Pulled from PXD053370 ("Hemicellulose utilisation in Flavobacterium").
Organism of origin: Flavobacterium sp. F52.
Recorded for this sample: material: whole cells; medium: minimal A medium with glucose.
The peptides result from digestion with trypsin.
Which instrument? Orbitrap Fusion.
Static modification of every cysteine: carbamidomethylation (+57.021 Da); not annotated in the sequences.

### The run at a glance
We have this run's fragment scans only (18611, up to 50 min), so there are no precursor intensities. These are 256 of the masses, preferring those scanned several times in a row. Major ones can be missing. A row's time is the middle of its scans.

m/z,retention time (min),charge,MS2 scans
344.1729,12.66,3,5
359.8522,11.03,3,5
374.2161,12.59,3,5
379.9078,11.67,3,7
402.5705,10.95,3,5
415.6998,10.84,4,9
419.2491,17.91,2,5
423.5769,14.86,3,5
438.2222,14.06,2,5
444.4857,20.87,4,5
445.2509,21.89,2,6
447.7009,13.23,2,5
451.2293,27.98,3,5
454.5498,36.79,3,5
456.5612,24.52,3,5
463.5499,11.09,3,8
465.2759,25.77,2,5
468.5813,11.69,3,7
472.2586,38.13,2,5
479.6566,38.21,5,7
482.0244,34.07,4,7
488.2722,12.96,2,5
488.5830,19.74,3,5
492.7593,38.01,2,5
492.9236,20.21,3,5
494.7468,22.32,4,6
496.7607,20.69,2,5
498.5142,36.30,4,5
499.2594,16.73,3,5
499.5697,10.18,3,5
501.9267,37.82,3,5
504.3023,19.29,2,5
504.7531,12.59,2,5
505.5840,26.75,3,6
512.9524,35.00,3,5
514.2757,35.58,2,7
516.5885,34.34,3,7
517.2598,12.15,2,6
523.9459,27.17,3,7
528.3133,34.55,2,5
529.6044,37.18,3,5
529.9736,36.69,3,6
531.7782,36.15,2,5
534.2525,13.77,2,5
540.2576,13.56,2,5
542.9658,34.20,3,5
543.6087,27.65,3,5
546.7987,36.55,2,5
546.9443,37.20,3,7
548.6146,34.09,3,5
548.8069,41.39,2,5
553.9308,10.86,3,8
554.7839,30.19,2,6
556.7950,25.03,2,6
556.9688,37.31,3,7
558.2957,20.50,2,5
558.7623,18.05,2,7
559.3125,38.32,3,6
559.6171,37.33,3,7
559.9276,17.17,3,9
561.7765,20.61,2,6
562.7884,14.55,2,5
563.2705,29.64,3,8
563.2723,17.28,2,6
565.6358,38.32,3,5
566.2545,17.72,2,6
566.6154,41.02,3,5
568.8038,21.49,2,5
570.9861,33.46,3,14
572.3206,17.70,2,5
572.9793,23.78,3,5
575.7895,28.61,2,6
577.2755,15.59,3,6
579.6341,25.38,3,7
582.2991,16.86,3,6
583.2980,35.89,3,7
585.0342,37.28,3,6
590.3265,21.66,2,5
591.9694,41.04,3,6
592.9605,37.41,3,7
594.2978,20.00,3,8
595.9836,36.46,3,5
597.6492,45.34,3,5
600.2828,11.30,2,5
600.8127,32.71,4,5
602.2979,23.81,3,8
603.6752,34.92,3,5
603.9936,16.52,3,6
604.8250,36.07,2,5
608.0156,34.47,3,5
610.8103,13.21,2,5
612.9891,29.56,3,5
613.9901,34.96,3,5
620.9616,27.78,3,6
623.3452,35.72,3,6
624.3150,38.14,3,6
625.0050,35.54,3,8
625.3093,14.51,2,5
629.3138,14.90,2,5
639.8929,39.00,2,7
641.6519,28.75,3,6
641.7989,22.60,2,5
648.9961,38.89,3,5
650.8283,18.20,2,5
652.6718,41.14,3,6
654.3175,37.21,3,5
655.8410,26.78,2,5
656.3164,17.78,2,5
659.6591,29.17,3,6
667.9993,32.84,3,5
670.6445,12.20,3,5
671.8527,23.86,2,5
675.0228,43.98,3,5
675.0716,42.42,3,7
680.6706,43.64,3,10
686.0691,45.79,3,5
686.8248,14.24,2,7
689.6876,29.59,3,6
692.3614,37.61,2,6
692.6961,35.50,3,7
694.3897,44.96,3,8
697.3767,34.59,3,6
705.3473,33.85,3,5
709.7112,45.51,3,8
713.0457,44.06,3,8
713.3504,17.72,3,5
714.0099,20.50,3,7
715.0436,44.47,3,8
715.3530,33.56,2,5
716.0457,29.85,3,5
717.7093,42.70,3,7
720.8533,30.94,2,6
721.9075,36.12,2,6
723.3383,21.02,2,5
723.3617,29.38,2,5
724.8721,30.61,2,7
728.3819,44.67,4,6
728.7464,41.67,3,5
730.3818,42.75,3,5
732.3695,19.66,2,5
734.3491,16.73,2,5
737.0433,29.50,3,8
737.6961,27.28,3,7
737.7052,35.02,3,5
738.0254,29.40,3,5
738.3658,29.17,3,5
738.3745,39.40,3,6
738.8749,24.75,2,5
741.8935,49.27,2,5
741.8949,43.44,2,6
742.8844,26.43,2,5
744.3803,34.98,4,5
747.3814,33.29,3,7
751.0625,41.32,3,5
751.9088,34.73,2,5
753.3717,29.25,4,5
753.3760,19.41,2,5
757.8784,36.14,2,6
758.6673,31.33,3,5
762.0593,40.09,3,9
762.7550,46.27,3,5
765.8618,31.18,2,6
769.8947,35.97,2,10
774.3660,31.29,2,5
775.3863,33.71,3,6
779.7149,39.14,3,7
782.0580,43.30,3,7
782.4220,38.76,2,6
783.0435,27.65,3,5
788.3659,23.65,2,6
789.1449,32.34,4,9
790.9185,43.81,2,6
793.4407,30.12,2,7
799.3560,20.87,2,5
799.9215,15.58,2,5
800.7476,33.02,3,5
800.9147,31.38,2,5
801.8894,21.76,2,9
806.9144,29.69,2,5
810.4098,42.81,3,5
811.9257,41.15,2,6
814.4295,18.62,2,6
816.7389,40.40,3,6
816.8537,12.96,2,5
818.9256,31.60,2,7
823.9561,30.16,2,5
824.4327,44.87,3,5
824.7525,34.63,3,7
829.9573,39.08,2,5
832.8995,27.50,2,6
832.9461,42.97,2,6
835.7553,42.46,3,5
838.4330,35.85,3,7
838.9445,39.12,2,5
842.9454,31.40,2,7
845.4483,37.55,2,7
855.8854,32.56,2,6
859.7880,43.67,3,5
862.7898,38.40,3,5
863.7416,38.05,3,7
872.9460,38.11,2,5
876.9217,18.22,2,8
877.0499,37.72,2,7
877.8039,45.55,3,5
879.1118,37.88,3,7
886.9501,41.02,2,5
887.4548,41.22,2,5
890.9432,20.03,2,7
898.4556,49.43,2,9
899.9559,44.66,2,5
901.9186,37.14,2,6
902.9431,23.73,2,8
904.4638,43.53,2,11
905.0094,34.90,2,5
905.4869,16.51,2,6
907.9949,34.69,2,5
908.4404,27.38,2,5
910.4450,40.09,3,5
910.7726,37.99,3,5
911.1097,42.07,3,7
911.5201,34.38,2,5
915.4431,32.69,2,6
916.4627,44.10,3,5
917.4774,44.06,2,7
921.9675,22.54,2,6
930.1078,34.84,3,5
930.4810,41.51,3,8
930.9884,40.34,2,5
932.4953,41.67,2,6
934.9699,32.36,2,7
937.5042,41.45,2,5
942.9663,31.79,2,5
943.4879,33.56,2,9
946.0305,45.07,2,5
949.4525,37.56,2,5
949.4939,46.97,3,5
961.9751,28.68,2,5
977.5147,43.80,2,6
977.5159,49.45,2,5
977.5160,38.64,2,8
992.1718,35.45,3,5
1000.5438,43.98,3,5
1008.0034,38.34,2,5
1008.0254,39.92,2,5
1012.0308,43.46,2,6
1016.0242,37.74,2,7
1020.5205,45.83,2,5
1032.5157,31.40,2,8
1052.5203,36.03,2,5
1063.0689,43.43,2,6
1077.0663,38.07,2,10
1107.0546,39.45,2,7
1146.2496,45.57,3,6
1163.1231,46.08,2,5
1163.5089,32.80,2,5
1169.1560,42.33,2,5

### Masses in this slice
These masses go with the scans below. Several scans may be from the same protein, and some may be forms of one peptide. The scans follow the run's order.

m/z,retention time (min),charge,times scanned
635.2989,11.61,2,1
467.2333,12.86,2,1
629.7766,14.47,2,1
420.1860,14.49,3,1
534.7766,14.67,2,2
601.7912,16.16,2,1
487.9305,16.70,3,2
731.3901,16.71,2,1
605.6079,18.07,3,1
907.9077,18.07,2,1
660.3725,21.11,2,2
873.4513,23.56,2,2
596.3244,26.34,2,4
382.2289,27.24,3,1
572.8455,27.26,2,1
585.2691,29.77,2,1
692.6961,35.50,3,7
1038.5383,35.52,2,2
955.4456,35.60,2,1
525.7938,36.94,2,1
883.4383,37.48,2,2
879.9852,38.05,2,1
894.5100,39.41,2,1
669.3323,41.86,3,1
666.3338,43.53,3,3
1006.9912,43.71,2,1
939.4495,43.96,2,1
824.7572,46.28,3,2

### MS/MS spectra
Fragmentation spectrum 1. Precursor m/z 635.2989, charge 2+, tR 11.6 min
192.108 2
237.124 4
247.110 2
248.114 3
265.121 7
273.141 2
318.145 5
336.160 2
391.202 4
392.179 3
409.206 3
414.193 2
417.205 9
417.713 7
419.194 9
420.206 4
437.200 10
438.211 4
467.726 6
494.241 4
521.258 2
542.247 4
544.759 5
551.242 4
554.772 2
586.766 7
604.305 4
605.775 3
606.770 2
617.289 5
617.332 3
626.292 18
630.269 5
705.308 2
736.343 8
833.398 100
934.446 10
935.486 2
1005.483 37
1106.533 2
Top candidate: YTATPTNTSEGK
Estimated confidence: firm, 99%
Source protein: Beta-lactamase-related domain-containing protein (SAMN02927916_0738, A0ABY0LAJ9, Flavobacterium anhuiense)
Labelled peaks: y4 (420.206), y5 (521.258), y7 (736.343), y8 (833.398), y8++ (417.205), y9 (934.446), y9++ (467.726), y10 (1005.483), y11 (1106.533), b2 (265.121), b3 (336.160), b4 (437.200), y10-H2O++ (494.241), y11-H2O++ (544.759), b2-H2O (247.110), b3-H2O (318.145), b4-H2O (419.194), b6-H2O (617.289), a2 (237.124), a4 (409.206), parent-H2O++ (626.292), int. PTNTSE (630.269)

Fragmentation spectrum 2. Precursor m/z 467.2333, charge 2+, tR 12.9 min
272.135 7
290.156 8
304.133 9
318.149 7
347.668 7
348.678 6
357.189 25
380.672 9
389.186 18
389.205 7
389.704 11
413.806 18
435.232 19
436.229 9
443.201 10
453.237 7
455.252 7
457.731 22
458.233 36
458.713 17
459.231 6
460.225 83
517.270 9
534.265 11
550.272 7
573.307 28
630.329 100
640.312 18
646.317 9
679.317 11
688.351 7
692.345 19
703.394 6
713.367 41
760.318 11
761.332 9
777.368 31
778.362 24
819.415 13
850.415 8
Top candidate: GVM(ox)GIGNNR
Estimated confidence: firm, 99%
Source protein: Phosphoglucomutase (pgcA, A0AAC9D0G6, Flavobacterium anhuiense)
Labelled peaks: y4 (460.225), y5 (573.307), y6 (630.329), y7 (777.368), y7++ (389.186), b3 (304.133), y2-NH3 (272.135), y4-NH3 (443.201), y7-CH4SO (713.367), y7-CH4SO++ (357.189), y7-NH3++ (380.672), parent-CH4SO++ (435.232), parent-NH3++ (458.713), int. M(ox)GI (318.149)

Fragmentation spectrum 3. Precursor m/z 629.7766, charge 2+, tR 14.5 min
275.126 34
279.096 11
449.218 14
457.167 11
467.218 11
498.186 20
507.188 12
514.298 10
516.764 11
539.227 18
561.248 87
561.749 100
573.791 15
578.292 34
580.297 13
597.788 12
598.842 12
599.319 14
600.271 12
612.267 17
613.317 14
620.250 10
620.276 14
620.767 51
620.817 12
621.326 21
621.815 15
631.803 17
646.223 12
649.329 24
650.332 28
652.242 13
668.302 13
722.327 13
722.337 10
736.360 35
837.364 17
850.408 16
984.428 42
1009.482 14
Top candidate: HHFDDMETVK
Estimated confidence: firm, 99%
Source protein: UDP-N-acetylmuramoyl-L-alanyl-D-glutamate--2,6-diaminopimelate ligase (murE, A0A444W202, Flavobacterium anhuiense)
Labelled peaks: y6 (722.337), y7 (837.364), y8 (984.428), y9++ (561.248), b2 (275.126), b5 (652.242), b8++ (507.188), b8-H2O++ (498.186), parent-H2O++ (620.767), y9++ isotope (561.749)

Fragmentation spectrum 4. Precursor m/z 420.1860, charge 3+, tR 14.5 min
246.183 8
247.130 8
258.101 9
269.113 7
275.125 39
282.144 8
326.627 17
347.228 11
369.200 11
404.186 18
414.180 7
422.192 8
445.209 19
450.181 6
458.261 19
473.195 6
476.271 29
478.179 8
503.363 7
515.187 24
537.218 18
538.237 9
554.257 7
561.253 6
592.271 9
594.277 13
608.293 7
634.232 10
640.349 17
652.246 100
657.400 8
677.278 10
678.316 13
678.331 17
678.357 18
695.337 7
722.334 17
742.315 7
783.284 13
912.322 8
Same neutral mass as scan 3, at another charge and at about the same time. Shared peaks include scan 3's b2, b5, y6 and y9++.
Top candidate: HHFDDMETVK
Estimated confidence: firm, 99%
Source protein: UDP-N-acetylmuramoyl-L-alanyl-D-glutamate--2,6-diaminopimelate ligase (murE, A0A444W202, Flavobacterium anhuiense)
Labelled peaks: y2 (246.183), y3 (347.228), y4 (476.271), y6 (722.334), y9++ (561.253), b2 (275.125), b3 (422.192), b4 (537.218), b4++ (269.113), b5 (652.246), b5++ (326.627), b6 (783.284), b7 (912.322), y4-H2O (458.261), b3-H2O (404.186), b5-H2O (634.232), a2 (247.130), parent-H2O+++ (414.180), int. HFDD (515.187)

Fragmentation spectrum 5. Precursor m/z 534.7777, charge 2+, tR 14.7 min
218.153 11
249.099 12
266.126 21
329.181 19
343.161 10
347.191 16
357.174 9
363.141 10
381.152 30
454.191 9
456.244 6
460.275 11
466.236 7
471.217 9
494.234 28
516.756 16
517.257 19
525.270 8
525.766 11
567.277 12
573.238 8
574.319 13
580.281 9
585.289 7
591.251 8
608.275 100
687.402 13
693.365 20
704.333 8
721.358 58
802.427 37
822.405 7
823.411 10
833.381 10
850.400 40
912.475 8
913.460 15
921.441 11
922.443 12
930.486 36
Top candidate: none found
A peptide near this m/z would explain some peaks: HQDLNLEAK, charge 2, m/z 534.28; its peaks: b2 (266.126), y3 (347.191), b3 (381.152), y4 (460.275), b4 (494.234), y5 (574.319), b5 (608.275), y6 (687.402), b6 (721.358), y7 (802.427), b7 (850.400), b8 (921.441), y8 (930.486)

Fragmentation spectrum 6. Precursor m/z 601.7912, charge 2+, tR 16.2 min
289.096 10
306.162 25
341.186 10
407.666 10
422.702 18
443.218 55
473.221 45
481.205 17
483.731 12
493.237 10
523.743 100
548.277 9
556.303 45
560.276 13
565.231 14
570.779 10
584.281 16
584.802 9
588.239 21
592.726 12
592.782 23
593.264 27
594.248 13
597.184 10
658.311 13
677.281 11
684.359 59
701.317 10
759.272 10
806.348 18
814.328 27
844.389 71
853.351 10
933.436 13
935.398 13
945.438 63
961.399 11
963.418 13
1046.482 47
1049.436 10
Top candidate: GVTTCQLHMR
Estimated confidence: firm, 99%
Source protein: Succinate dehydrogenase/fumarate reductase iron-sulfur subunit (NU08_1658, A0A444W0C9, Flavobacterium anhuiense)
Labelled peaks: y2 (306.162), y3 (443.218), y4 (556.303), y5 (684.359), y6 (844.389), y6++ (422.702), y7 (945.438), y7++ (473.221), y8 (1046.482), y8++ (523.743), b4-H2O (341.186), parent-H2O++ (592.782), int. CQ (289.096)

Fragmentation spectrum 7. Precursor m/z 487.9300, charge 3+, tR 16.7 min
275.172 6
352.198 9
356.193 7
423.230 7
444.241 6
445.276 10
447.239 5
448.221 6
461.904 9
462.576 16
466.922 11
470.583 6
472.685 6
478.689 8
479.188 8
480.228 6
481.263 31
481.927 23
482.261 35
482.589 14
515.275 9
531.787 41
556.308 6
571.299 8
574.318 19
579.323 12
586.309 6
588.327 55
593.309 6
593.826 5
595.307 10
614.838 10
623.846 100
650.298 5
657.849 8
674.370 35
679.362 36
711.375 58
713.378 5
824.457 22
Top candidate: NTALTHIHEGLGAK
Estimated confidence: firm, 99%
Source protein: Aminomethyltransferase (gcvT, A0ABY0LHD1, Flavobacterium anhuiense)
Labelled peaks: y3 (275.172), y5 (445.276), y6 (574.318), y7 (711.375), y7++ (356.193), y8 (824.457), y9++ (481.263), y10++ (531.787), y11++ (588.327), y12++ (623.846), y13++ (674.370), y6-H2O (556.308), y11-H2O++ (579.323), y12-H2O++ (614.838), parent-H2O+++ (481.927), int. LTH (352.198), parent-H2O+++ isotope (482.261)

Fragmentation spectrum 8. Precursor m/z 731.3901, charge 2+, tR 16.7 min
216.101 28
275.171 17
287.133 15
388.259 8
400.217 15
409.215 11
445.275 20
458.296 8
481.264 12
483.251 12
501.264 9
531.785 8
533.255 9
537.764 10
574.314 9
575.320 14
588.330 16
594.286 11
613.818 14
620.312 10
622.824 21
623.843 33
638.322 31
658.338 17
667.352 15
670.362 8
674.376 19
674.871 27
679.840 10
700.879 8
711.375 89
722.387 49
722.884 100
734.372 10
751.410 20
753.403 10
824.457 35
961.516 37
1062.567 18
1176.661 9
Same neutral mass as scan 7, in a different charge state and at about the same time. The peaks in common include scan 7's y6, y7, y8, y9++, y10++, y11++, y12++ and y13++.
Top candidate: NTALTHIHEGLGAK
Estimated confidence: firm, 99%
Source protein: Aminomethyltransferase (gcvT, A0ABY0LHD1, Flavobacterium anhuiense)
Labelled peaks: y3 (275.171), y4 (388.259), y5 (445.275), y6 (574.314), y7 (711.375), y8 (824.457), y9 (961.516), y9++ (481.264), y10 (1062.567), y10++ (531.785), y11++ (588.330), y12++ (623.843), y13++ (674.376), b2 (216.101), b3 (287.133), b4 (400.217), b5 (501.264), b6 (638.322), b7 (751.410), b10++ (537.764), b12++ (622.824), b13++ (658.338), b5-H2O (483.251), b6-H2O (620.312), b7-NH3 (734.372), b12-H2O++ (613.818), parent-H2O++ (722.387), parent-NH3++ (722.884), y13++ isotope (674.871)

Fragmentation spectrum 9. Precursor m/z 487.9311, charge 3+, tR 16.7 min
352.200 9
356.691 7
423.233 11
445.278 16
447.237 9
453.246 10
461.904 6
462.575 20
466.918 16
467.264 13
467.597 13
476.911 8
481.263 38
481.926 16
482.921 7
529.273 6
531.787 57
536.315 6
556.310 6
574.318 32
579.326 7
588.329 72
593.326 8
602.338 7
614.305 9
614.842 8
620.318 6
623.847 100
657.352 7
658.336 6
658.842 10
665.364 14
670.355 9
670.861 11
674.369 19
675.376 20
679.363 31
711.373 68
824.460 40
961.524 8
The same precursor as scan 7 and at about the same time. The peaks in common include that scan's y6, y7, y8, y9++, y10++, y11++, y12++ and y13++.
Top candidate: NTALTHIHEGLGAK
Estimated confidence: firm, 99%
Source protein: Aminomethyltransferase (gcvT, A0ABY0LHD1, Flavobacterium anhuiense)
Labelled peaks: y5 (445.278), y6 (574.318), y7 (711.373), y8 (824.460), y9 (961.524), y9++ (481.263), y10++ (531.787), y11++ (588.329), y12++ (623.847), y13++ (674.369), b13++ (658.336), y6-H2O (556.310), y11-H2O++ (579.326), y12-H2O++ (614.842), y13-H2O++ (665.364), b6-H2O (620.318), b12-NH3++ (614.305), parent-H2O+++ (481.926), int. LTH (352.200), int. ALTH (423.233), b13++ isotope (658.842)

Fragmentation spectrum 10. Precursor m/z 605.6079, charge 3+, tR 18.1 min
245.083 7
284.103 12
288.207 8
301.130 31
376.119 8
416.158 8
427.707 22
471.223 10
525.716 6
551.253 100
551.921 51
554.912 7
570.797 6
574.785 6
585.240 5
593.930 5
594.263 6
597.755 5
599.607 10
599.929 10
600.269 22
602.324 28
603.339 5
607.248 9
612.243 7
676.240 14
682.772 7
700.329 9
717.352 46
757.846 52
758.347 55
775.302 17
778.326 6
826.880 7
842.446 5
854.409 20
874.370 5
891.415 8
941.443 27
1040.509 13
Top candidate: YHDEMVVSHDANEIR
Estimated confidence: firm, 99%
Source protein: Thymidine kinase (tdk, A0A444W098, Flavobacterium anhuiense)
Labelled peaks: y2 (288.207), y5 (602.324), y6 (717.352), y7 (854.409), y7++ (427.707), y8 (941.443), y8++ (471.223), y9 (1040.509), y12++ (700.329), y13++ (757.846), y14+++ (551.253), b2 (301.130), b3 (416.158), b5 (676.240), b6 (775.302), b7 (874.370), b10++ (607.248), parent-H2O+++ (599.607), parent-NH3+++ (599.929), int. DEM (376.119), parent-NH3+++ isotope (600.269), y13++ isotope (758.347)

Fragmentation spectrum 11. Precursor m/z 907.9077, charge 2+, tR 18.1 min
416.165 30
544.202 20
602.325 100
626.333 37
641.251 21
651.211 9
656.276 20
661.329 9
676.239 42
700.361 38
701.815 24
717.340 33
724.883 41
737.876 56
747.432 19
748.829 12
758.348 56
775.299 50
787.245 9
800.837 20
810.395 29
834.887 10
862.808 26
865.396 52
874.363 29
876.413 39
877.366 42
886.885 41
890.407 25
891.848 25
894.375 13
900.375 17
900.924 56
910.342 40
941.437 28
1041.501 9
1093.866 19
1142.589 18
The same neutral mass as scan 10, in a different charge state and at about the same time. Recurring here: that scan's b5, b6, b7, y5, y6 and y8.
Top candidate: YHDEMVVSHDANEIR
Estimated confidence: good, 90%
Source protein: Thymidine kinase (tdk, A0A444W098, Flavobacterium anhuiense)
Labelled peaks: y5 (602.325), y6 (717.340), y8 (941.437), b5 (676.239), b6 (775.299), b7 (874.363), y13-H2O++ (748.829)

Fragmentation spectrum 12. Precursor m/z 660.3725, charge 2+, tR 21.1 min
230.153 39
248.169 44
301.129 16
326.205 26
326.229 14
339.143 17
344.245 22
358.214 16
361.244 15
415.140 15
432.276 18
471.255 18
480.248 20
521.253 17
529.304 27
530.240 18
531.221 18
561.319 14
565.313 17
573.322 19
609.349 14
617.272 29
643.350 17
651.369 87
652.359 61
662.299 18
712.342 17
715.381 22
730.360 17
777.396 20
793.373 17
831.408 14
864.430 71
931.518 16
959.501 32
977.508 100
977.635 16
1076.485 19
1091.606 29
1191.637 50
Top candidate: KTILSESEAITK
Estimated confidence: firm, 99%
Source protein: KpsF/GutQ family protein (NU08_3020, A0A444VWB2, Flavobacterium anhuiense)
Labelled peaks: y3 (361.244), y4 (432.276), y5 (561.319), y7 (777.396), y8 (864.430), y9 (977.508), y11 (1191.637), b2 (230.153), b9 (959.501), b9++ (480.248), b3-NH3 (326.205), b9-H2O++ (471.255), parent-H2O++ (651.369)

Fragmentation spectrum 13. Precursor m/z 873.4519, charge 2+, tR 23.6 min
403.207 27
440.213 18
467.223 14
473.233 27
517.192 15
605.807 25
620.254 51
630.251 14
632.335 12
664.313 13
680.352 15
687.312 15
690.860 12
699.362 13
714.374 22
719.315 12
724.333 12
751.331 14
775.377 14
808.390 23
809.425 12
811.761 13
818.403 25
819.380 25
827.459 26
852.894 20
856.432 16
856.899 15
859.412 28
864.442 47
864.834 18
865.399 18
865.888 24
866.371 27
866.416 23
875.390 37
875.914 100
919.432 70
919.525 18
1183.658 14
Top candidate: TKNEQLITVVGCGGNR
Estimated confidence: firm, 99%
Source protein: UDP-N-acetylmuramoyl-L-alanyl-D-glutamate--2,6-diaminopimelate ligase (murE, A0A444W202, Flavobacterium anhuiense)
Labelled peaks: y4 (403.207), y6 (620.254), y7 (719.315), y8 (818.403), y9 (919.432), b4 (473.233), b6 (714.374), b7 (827.459), b11 (1183.658), parent-H2O++ (864.442)

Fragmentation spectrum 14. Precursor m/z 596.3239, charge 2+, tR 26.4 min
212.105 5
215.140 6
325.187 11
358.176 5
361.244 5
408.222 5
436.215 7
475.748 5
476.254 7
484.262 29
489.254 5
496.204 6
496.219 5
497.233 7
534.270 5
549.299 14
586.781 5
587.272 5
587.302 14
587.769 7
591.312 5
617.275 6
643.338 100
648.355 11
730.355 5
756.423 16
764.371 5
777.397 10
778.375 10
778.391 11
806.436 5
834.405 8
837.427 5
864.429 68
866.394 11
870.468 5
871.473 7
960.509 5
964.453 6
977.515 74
Relative to scan 12, this peptide measures about 128.10 Da lighter. The peaks in common include that scan's y3, y7, y8 and y9.
Top candidate: TILSESEAITK
Estimated confidence: firm, 99%
Source protein: KpsF/GutQ family protein (NU08_3020, A0A444VWB2, Flavobacterium anhuiense)
Labelled peaks: y3 (361.244), y6 (648.355), y7 (777.397), y8 (864.429), y9 (977.515), b2 (215.140)

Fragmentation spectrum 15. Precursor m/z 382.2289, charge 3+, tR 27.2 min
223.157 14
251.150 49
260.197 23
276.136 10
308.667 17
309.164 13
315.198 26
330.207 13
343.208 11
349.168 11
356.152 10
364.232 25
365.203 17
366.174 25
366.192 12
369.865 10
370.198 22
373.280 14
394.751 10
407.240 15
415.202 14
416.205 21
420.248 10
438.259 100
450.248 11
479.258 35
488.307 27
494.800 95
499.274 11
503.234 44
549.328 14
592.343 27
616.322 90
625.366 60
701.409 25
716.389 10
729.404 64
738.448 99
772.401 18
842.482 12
Top candidate: GVLHLHDILK
Estimated confidence: good, 90%
Source protein: KpsF/GutQ family protein (NU08_3020, A0A444VWB2, Flavobacterium anhuiense)
Labelled peaks: y2 (260.197), y3 (373.280), y4 (488.307), y5 (625.366), y6 (738.448), y7++ (438.259), y8++ (494.800), b4 (407.240), b7 (772.401), int. LHL (364.232), int. LHD (366.174), int. LHDI (479.258), int. HLHD (503.234)

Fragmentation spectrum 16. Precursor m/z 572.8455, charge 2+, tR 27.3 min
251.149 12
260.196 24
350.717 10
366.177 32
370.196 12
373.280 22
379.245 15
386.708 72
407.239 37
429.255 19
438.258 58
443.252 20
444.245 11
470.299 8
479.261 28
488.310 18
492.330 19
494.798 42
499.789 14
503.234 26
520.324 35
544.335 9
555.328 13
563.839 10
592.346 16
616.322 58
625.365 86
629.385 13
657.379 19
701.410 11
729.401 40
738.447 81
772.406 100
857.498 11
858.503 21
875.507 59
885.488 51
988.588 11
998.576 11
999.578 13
Same neutral mass as scan 15, at another charge and at about the same time. Shared peaks include that scan's b7, y2, y3, y4, y5, y6, y7++ and y8++.
Top candidate: GVLHLHDILK
Estimated confidence: firm, 99%
Source protein: KpsF/GutQ family protein (NU08_3020, A0A444VWB2, Flavobacterium anhuiense)
Labelled peaks: y2 (260.196), y3 (373.280), y4 (488.310), y5 (625.365), y6 (738.447), y7 (875.507), y7++ (438.258), y8 (988.588), y8++ (494.798), y9++ (544.335), b4 (407.239), b5 (520.324), b6 (657.379), b7 (772.406), b7++ (386.708), b8 (885.488), b8++ (443.252), b9 (998.576), b9++ (499.789), y4-H2O (470.299), y7-H2O (857.498), y7-H2O++ (429.255), a4 (379.245), a5 (492.330), a6 (629.385), parent-H2O++ (563.839), int. LH (251.149), int. LHD (366.177), int. LHDI (479.261), int. HLHD (503.234), b9 isotope (999.578)

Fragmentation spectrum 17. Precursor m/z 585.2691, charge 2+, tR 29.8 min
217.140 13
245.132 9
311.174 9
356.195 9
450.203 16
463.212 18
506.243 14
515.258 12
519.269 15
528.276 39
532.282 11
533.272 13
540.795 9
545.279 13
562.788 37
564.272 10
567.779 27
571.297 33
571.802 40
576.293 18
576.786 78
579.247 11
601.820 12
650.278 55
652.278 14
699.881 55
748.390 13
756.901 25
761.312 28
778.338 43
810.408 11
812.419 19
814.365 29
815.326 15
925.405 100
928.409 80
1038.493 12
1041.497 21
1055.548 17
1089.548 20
Top candidate: MLFQAEDMGK
Estimated confidence: firm, 99%
Source protein: Beta-lactamase-related domain-containing protein (SAMN02927916_0738, A0ABY0LAJ9, Flavobacterium anhuiense)
Labelled peaks: y4 (450.203), y5 (579.247), y6 (650.278), y7 (778.338), y8 (925.405), y8++ (463.212), y9 (1038.493), b2 (245.132), y7-NH3 (761.312), a2 (217.140)

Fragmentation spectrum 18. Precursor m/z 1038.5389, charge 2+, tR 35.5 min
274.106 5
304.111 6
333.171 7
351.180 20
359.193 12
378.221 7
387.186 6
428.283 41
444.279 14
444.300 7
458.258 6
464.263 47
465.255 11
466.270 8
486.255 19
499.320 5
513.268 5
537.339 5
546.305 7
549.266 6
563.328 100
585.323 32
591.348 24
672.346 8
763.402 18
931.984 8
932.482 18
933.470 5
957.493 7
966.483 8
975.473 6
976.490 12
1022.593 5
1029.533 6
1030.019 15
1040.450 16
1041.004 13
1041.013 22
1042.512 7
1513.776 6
Top candidate: NVHIVPEQAIPDGDFPTVK
Estimated confidence: good, 90%
Source protein: Phosphoglucomutase (pgcA, A0AAC9D0G6, Flavobacterium anhuiense)
Labelled peaks: y4 (444.279), y5 (591.348), y7 (763.402), y9 (975.473), y14 (1513.776), y17++ (931.984), b3 (351.180), b4 (464.263), b5 (563.328), b3-H2O (333.171), b5-NH3 (546.305), b9-NH3++ (486.255), parent-H2O++ (1029.533), parent-NH3++ (1030.019), y17++ isotope (932.482)

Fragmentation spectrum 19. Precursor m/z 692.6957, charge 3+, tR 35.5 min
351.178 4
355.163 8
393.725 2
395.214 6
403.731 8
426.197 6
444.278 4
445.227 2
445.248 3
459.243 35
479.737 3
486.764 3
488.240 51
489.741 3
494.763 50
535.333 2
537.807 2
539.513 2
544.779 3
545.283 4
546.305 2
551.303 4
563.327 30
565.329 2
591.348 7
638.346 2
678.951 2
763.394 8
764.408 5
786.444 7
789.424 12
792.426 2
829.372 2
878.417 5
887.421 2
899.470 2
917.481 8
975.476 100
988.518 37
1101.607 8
The same neutral mass as scan 18, at another charge and at about the same time. Shared peaks include that scan's b3, b5, y4, y5, y7 and y9.
Top candidate: NVHIVPEQAIPDGDFPTVK
Estimated confidence: firm, 99%
Source protein: Phosphoglucomutase (pgcA, A0AAC9D0G6, Flavobacterium anhuiense)
Labelled peaks: y4 (444.278), y5 (591.348), y7 (763.394), y8 (878.417), y9 (975.476), y9++ (488.240), y10++ (544.779), b3 (351.178), b5 (563.327), b7 (789.424), b7++ (395.214), b8 (917.481), b8++ (459.243), b9 (988.518), b9++ (494.763), b10 (1101.607), b10++ (551.303), b5-NH3 (546.305), b8-H2O (899.470), a5 (535.333), int. PEQ (355.163), int. PEQA (426.197), y10++ isotope (545.283)

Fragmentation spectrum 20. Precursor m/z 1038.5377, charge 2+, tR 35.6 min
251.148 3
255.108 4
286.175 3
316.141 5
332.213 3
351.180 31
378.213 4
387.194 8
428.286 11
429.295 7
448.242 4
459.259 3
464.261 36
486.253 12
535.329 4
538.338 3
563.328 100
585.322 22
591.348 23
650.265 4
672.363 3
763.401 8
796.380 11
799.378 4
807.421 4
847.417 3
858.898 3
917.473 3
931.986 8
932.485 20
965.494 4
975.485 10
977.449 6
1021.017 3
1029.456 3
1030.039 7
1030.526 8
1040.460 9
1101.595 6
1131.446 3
Same precursor as scan 18 and at about the same time. The peaks in common include that scan's b3, b4, b5, y5, y7, y9 and y17++.
Top candidate: NVHIVPEQAIPDGDFPTVK
Estimated confidence: firm, 99%
Source protein: Phosphoglucomutase (pgcA, A0AAC9D0G6, Flavobacterium anhuiense)
Labelled peaks: y5 (591.348), y7 (763.401), y9 (975.485), y17++ (931.986), b3 (351.180), b4 (464.261), b5 (563.328), b8 (917.473), b10 (1101.595), b18++ (965.494), b9-NH3++ (486.253), parent-NH3++ (1030.039), int. HI (251.148)

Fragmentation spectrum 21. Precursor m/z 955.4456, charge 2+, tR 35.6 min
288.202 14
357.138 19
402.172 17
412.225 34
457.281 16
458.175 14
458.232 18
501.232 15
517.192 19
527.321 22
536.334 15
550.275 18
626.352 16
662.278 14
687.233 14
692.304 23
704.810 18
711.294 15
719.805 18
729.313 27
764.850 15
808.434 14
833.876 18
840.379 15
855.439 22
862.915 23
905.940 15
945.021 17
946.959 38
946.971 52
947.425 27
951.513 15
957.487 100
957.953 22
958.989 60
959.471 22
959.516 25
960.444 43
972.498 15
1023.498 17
Top candidate: GMEGLQEINQM(ox)M(ox)IDLR
Estimated confidence: tentative, 40%
Could also be: GM(ox)EGLQEINQM(ox)MIDLR [speculative, 10%]; GM(ox)EGLQEINQMM(ox)IDLR [speculative, 5%]; something else [tentative, 45%]
Localization is not certain.
Source protein: Phosphoglucomutase (pgcA, A0AAC9D0G6, Flavobacterium anhuiense), if the peptide is right
Labelled peaks under the best match: y2 (288.202), b8-H2O (840.379)

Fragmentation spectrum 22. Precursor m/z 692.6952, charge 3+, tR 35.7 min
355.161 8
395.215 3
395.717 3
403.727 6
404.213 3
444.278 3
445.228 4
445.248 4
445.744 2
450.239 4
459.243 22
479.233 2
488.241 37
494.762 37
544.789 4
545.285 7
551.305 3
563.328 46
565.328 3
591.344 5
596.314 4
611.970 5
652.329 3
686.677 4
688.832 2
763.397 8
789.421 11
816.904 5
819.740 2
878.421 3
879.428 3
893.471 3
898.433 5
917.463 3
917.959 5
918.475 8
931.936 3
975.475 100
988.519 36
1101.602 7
The same neutral mass as scan 18, at another charge and at about the same time. The peaks in common include scan 18's b5, y4, y5, y7 and y9.
Top candidate: NVHIVPEQAIPDGDFPTVK
Estimated confidence: firm, 99%
Source protein: Phosphoglucomutase (pgcA, A0AAC9D0G6, Flavobacterium anhuiense)
Labelled peaks: y4 (444.278), y5 (591.344), y7 (763.397), y8 (878.421), y9 (975.475), y9++ (488.241), y10++ (544.789), b5 (563.328), b7 (789.421), b7++ (395.215), b8++ (459.243), b9 (988.519), b9++ (494.762), b10 (1101.602), b10++ (551.305), b15++ (816.904), y9-H2O++ (479.233), b8-H2O++ (450.239), int. PEQ (355.161), y8 isotope (879.428)

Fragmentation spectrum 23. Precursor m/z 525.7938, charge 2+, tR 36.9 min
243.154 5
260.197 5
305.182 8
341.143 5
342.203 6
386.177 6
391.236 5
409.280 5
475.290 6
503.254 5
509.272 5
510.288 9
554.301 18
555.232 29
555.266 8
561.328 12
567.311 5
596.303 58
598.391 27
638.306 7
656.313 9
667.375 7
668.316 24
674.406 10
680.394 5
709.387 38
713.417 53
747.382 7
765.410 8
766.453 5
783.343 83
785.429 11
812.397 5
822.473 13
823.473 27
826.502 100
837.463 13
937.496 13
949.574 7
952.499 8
Top candidate: LDLISGFSAK
Estimated confidence: firm, 99%
Source protein: Beta-lactamase-related domain-containing protein (SAMN02927916_0738, A0ABY0LAJ9, Flavobacterium anhuiense)
Labelled peaks: y3 (305.182), y5 (509.272), y6 (596.303), y7 (709.387), y8 (822.473), y9 (937.496), b3 (342.203)

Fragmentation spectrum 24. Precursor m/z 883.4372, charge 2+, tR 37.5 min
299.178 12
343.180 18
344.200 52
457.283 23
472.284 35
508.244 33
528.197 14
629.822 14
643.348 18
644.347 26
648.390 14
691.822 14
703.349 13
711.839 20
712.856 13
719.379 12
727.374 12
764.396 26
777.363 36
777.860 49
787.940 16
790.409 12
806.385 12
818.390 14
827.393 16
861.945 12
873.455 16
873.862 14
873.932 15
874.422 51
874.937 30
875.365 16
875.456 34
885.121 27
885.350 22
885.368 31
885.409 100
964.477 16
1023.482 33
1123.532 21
Top candidate: LVMLGETEEYEPLSR
Estimated confidence: firm, 99%
Source protein: Thymidine kinase (tdk, A0A444W098, Flavobacterium anhuiense)
Labelled peaks: y4 (472.284), y6 (764.396), y9 (1123.532), y12++ (711.839), y13++ (777.363), b3 (344.200), b4 (457.283), b6 (643.348), b8 (873.455), y14-NH3++ (818.390), parent-H2O++ (874.422), parent-NH3++ (874.937), y13++ isotope (777.860)

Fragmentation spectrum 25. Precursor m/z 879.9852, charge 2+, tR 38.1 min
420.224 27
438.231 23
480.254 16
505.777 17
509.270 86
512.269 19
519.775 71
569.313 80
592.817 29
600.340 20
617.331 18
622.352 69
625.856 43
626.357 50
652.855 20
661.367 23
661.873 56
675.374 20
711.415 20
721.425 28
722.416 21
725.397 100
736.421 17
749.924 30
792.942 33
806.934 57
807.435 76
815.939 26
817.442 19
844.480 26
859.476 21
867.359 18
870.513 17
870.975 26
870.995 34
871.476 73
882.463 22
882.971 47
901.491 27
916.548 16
Top candidate: RFELANIGHVIAQYK
Estimated confidence: firm, 99%
Labelled peaks: y3 (438.231), y4 (509.270), y5 (622.352), y6 (721.425), b5 (617.331), b7 (844.480), b8 (901.491), b9++ (519.775), b10++ (569.313), b11++ (625.856), b12++ (661.367), b13++ (725.397), b14++ (806.934), y3-H2O (420.224), y14-H2O++ (792.942), b12-NH3++ (652.855), parent-H2O++ (870.975), parent-NH3++ (871.476), b11++ isotope (626.357), b14++ isotope (807.435)

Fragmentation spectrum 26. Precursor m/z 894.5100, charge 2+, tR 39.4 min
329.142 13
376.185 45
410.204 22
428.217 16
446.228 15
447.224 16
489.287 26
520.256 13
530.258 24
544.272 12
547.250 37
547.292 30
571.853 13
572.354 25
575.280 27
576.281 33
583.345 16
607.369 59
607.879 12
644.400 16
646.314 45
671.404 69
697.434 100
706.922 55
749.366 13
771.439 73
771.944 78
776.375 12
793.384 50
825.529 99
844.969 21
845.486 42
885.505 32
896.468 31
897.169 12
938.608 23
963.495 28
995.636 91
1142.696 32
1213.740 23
Top candidate: VFEAGAAFGIKPIGLAAR
Estimated confidence: firm, 99%
Source protein: a variant or close relative of Aminomethyltransferase (gcvT, A0ABY0LHD1, Flavobacterium anhuiense)
Labelled peaks: y7 (697.434), y8 (825.529), y9 (938.608), y10 (995.636), y11 (1142.696), y11++ (571.853), y12 (1213.740), y12++ (607.369), y14++ (671.404), y15++ (706.922), y16++ (771.439), y17++ (844.969), b3 (376.185), b4 (447.224), b6 (575.280), b7 (646.314), b8 (793.384), b10 (963.495), b16++ (771.944), y6-NH3 (583.345), parent-H2O++ (885.505), int. EAGA (329.142)

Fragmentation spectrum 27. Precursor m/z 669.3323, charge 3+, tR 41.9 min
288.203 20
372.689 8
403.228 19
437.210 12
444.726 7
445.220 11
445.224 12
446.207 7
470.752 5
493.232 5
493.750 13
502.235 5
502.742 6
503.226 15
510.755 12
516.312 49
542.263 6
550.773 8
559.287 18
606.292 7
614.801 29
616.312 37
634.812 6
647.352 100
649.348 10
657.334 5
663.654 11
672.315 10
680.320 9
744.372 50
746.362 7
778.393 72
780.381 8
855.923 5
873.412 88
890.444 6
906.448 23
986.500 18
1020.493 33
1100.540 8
Top candidate: KGMEGLQEINQMMIDLR
Estimated confidence: firm, 99%
Source protein: Phosphoglucomutase (pgcA, A0AAC9D0G6, Flavobacterium anhuiense)
Labelled peaks: y2 (288.203), y3 (403.228), y4 (516.312), y5 (647.352), y6 (778.393), y7 (906.448), y8 (1020.493), y8++ (510.755), b4 (446.207), b5 (503.226), b6 (616.312), b7 (744.372), b7++ (372.689), b8 (873.412), b8++ (437.210), b9 (986.500), b9++ (493.750), b10 (1100.540), b10++ (550.773), b11++ (614.801), b12++ (680.320), y7-H2O++ (444.726), y7-NH3++ (445.220), y8-NH3++ (502.235), b10-NH3++ (542.263), b11-NH3++ (606.292), parent-NH3+++ (663.654)

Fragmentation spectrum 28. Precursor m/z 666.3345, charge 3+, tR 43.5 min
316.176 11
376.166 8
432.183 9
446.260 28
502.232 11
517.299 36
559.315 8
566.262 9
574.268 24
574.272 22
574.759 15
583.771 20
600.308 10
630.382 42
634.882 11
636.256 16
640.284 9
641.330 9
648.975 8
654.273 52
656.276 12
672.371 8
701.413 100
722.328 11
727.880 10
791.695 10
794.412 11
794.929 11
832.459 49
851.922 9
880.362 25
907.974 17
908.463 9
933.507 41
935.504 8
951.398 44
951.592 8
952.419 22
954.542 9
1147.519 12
Top candidate: SPNPEEPEALTMALALADK
Estimated confidence: firm, 99%
Source protein: Phosphoglucomutase (pgcA, A0AAC9D0G6, Flavobacterium anhuiense)
Labelled peaks: y4 (446.260), y5 (517.299), y6 (630.382), y7 (701.413), y8 (832.459), y9 (933.507), y11++ (559.315), y13++ (672.371), b6 (654.273), b8 (880.362), b9 (951.398), y14-H2O++ (727.880), b6-H2O (636.256), b11-H2O (1147.519)

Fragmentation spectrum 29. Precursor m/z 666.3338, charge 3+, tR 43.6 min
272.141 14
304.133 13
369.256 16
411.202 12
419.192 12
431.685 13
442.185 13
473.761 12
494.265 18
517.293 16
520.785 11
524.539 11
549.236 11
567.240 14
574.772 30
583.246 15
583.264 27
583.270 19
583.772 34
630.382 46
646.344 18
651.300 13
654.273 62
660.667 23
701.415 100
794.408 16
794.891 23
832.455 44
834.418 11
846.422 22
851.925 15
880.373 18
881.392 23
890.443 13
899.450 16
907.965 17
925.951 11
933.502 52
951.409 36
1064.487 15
The same precursor as scan 28 and at about the same time. Shared peaks include that scan's b6, b8, b9, y5, y6, y7, y8 and y9.
Top candidate: SPNPEEPEALTMALALADK
Estimated confidence: good, 90%
Source protein: Phosphoglucomutase (pgcA, A0AAC9D0G6, Flavobacterium anhuiense)
Labelled peaks: y5 (517.293), y6 (630.382), y7 (701.415), y8 (832.455), y9 (933.502), b6 (654.273), b8 (880.373), b9 (951.409), b10 (1064.487), parent-NH3+++ (660.667), int. TMA (304.133), int. PNPEE (567.240)

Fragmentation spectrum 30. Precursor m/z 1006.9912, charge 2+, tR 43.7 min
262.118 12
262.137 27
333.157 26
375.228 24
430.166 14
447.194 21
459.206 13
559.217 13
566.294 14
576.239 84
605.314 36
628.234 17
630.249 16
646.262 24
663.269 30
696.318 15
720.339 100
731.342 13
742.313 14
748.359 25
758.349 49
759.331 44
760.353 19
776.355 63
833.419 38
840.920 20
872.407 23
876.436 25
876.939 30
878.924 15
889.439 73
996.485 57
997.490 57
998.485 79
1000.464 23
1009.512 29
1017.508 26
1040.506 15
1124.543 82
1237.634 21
Top candidate: FNANESLIQYIDTEIDK
Estimated confidence: tentative, 50%
Could also be: FNANESLIQYIDTELDK [tentative, 50%]
The sequence fits with Ile and with Leu.
Source protein: Phosphoglucomutase (pgcA, A0AAC9D0G6, Flavobacterium anhuiense)
Labelled peaks under the best match: y2 (262.137), y3 (375.228), y5 (605.314), y6 (720.339), y7 (833.419), y8 (996.485), y9 (1124.543), y10 (1237.634), y14++ (840.920), y15++ (876.436), b2 (262.118), b3 (333.157), b4 (447.194), b5 (576.239), b6 (663.269), b7 (776.355), b8 (889.439), b9 (1017.508), b4-NH3 (430.166), b5-NH3 (559.217), b7-H2O (758.349), b7-NH3 (759.331), b8-NH3 (872.407), b9-NH3 (1000.464), a7 (748.359), parent-NH3++ (998.485), int. IDTE (459.206), y15++ isotope (876.939), y8 isotope (997.490)

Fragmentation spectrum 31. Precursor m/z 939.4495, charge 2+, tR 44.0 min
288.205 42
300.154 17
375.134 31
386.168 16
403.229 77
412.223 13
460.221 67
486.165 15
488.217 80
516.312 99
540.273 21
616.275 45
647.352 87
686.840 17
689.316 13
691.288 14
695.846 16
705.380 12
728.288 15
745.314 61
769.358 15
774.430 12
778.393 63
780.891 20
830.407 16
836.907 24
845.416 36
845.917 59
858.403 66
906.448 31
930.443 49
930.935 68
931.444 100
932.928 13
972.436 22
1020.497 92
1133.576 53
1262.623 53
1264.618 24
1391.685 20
Relative to scan 27, the neutral mass is about 128.09 Da lighter. The peaks in common include scan 27's y2, y3, y4, y5, y6, y7 and y8. Shifted by that mass: that scan's b5 to 375.134 (b4 here), b6 to 488.217 (b5 here), b7 to 616.275 (b6 here), b8 to 745.314 (b7 here), b9 to 858.403 (b8 here).
Top candidate: GMEGLQEINQMMIDLR
Estimated confidence: firm, 99%
Source protein: Phosphoglucomutase (pgcA, A0AAC9D0G6, Flavobacterium anhuiense)
Labelled peaks: y2 (288.205), y3 (403.229), y4 (516.312), y5 (647.352), y6 (778.393), y7 (906.448), y8 (1020.497), y9 (1133.576), y10 (1262.623), y11++ (695.846), y13++ (780.891), y14++ (845.416), b4 (375.134), b5 (488.217), b6 (616.275), b7 (745.314), b8 (858.403), b9 (972.436), y11-H2O++ (686.840), y14-NH3++ (836.907), b7-NH3 (728.288), a5 (460.221), a8 (830.407), parent-H2O++ (930.443), parent-NH3++ (930.935), int. EGL (300.154), y14++ isotope (845.917), parent-NH3++ isotope (931.444)

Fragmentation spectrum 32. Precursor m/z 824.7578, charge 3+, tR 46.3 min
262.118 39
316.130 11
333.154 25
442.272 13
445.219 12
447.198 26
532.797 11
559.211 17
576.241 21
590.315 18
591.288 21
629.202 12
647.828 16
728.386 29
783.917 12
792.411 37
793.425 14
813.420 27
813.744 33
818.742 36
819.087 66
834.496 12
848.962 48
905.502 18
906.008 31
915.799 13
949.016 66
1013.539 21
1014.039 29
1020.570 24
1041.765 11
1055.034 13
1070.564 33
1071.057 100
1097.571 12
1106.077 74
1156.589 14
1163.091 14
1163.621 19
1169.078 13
Top candidate: FNANESLIQYIDTEIDKAFIK
Estimated confidence: tentative, 50%
Could also be: FNANESLIQYIDTELDKAFIK [tentative, 50%]
The sequence fits with Ile and with Leu.
Source protein: Phosphoglucomutase (pgcA, A0AAC9D0G6, Flavobacterium anhuiense)
Labelled peaks under the best match: y7 (834.496), y9++ (532.797), y10++ (590.315), y12++ (728.386), y13++ (792.411), y14++ (848.962), y15++ (905.502), y16++ (949.016), y17++ (1013.539), y18++ (1070.564), y19++ (1106.077), y20++ (1163.091), b2 (262.118), b3 (333.154), b4 (447.198), b5 (576.241), y19-NH3++ (1097.571), b3-NH3 (316.130), b5-NH3 (559.211), parent-NH3+++ (819.087), y15++ isotope (906.008), y17++ isotope (1014.039)

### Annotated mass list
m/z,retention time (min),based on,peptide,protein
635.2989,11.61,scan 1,YTATPTNTSEGK,Beta-lactamase-related domain-containing protein (A0ABY0LAJ9)
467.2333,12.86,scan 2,GVM(ox)GIGNNR,pgcA
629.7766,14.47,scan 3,HHFDDMETVK,murE
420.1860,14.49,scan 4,HHFDDMETVK,murE
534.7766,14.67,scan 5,unknown,-
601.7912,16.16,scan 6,GVTTCQLHMR,Succinate dehydrogenase/fumarate reductase iron-sulfur subunit (A0A444W0C9)
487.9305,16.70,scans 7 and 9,NTALTHIHEGLGAK,gcvT
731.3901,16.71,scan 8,NTALTHIHEGLGAK,gcvT
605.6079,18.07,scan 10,YHDEMVVSHDANEIR,tdk
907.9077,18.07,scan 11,YHDEMVVSHDANEIR,tdk
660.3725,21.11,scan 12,KTILSESEAITK,KpsF/GutQ family protein (A0A444VWB2)
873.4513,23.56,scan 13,TKNEQLITVVGCGGNR,murE
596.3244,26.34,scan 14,TILSESEAITK,KpsF/GutQ family protein (A0A444VWB2)
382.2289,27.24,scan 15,GVLHLHDILK,KpsF/GutQ family protein (A0A444VWB2)
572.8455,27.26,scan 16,GVLHLHDILK,KpsF/GutQ family protein (A0A444VWB2)
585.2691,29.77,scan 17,MLFQAEDMGK,Beta-lactamase-related domain-containing protein (A0ABY0LAJ9)
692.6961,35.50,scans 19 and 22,NVHIVPEQAIPDGDFPTVK,pgcA
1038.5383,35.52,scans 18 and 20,NVHIVPEQAIPDGDFPTVK,pgcA
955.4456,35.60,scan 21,GMEGLQEINQM(ox)M(ox)IDLR (only a guess),"pgcA, if the peptide is right"
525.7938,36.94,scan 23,LDLISGFSAK,Beta-lactamase-related domain-containing protein (A0ABY0LAJ9)
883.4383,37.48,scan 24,LVMLGETEEYEPLSR,tdk
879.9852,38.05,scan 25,RFELANIGHVIAQYK,-
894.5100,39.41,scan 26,VFEAGAAFGIKPIGLAAR,a variant or close relative of gcvT
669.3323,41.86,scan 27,KGMEGLQEINQMMIDLR,pgcA
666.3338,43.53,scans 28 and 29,SPNPEEPEALTMALALADK,pgcA
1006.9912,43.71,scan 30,FNANESLIQYIDTEIDK (I or L uncertain),pgcA
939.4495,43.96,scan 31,GMEGLQEINQMMIDLR,pgcA
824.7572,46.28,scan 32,FNANESLIQYIDTEIDKAFIK (I or L uncertain),pgcA

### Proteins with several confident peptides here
- Scans 1, 17 and 23: 3 peptides of Beta-lactamase-related domain-containing protein (SAMN02927916_0738, A0ABY0LAJ9, Flavobacterium anhuiense). These scans cover residues 27-36, 256-265 and 370-381 of its 449 residues.
- Scans 2, 18, 19, 20, 22, 27, 28, 29, 30, 31 and 32: 7 peptides of Phosphoglucomutase (pgcA, A0AAC9D0G6, Flavobacterium anhuiense). These scans cover residues 55-63, 190-210, 254-291 and 459-475 of its 575 residues. Scan 21 may belong here too.
- Scans 3, 4 and 13: 2 peptides of UDP-N-acetylmuramoyl-L-alanyl-D-glutamate--2,6-diaminopimelate ligase (murE, A0A444W202, Flavobacterium anhuiense). These scans cover residues 364-379 and 470-479 of its 487 residues.
- Scans 7, 8, 9 and 26: 2 peptides of Aminomethyltransferase (gcvT, A0ABY0LHD1, Flavobacterium anhuiense) or of its close relatives.
- Scans 10, 11 and 24: 2 peptides of Thymidine kinase (tdk, A0A444W098, Flavobacterium anhuiense). These scans cover residues 56-70 and 169-183 of its 196 residues.
- Scans 12, 14, 15 and 16: 3 peptides of KpsF/GutQ family protein (NU08_3020, A0A444VWB2, Flavobacterium anhuiense). These scans cover residues 13-24 and 308-317 of its 321 residues.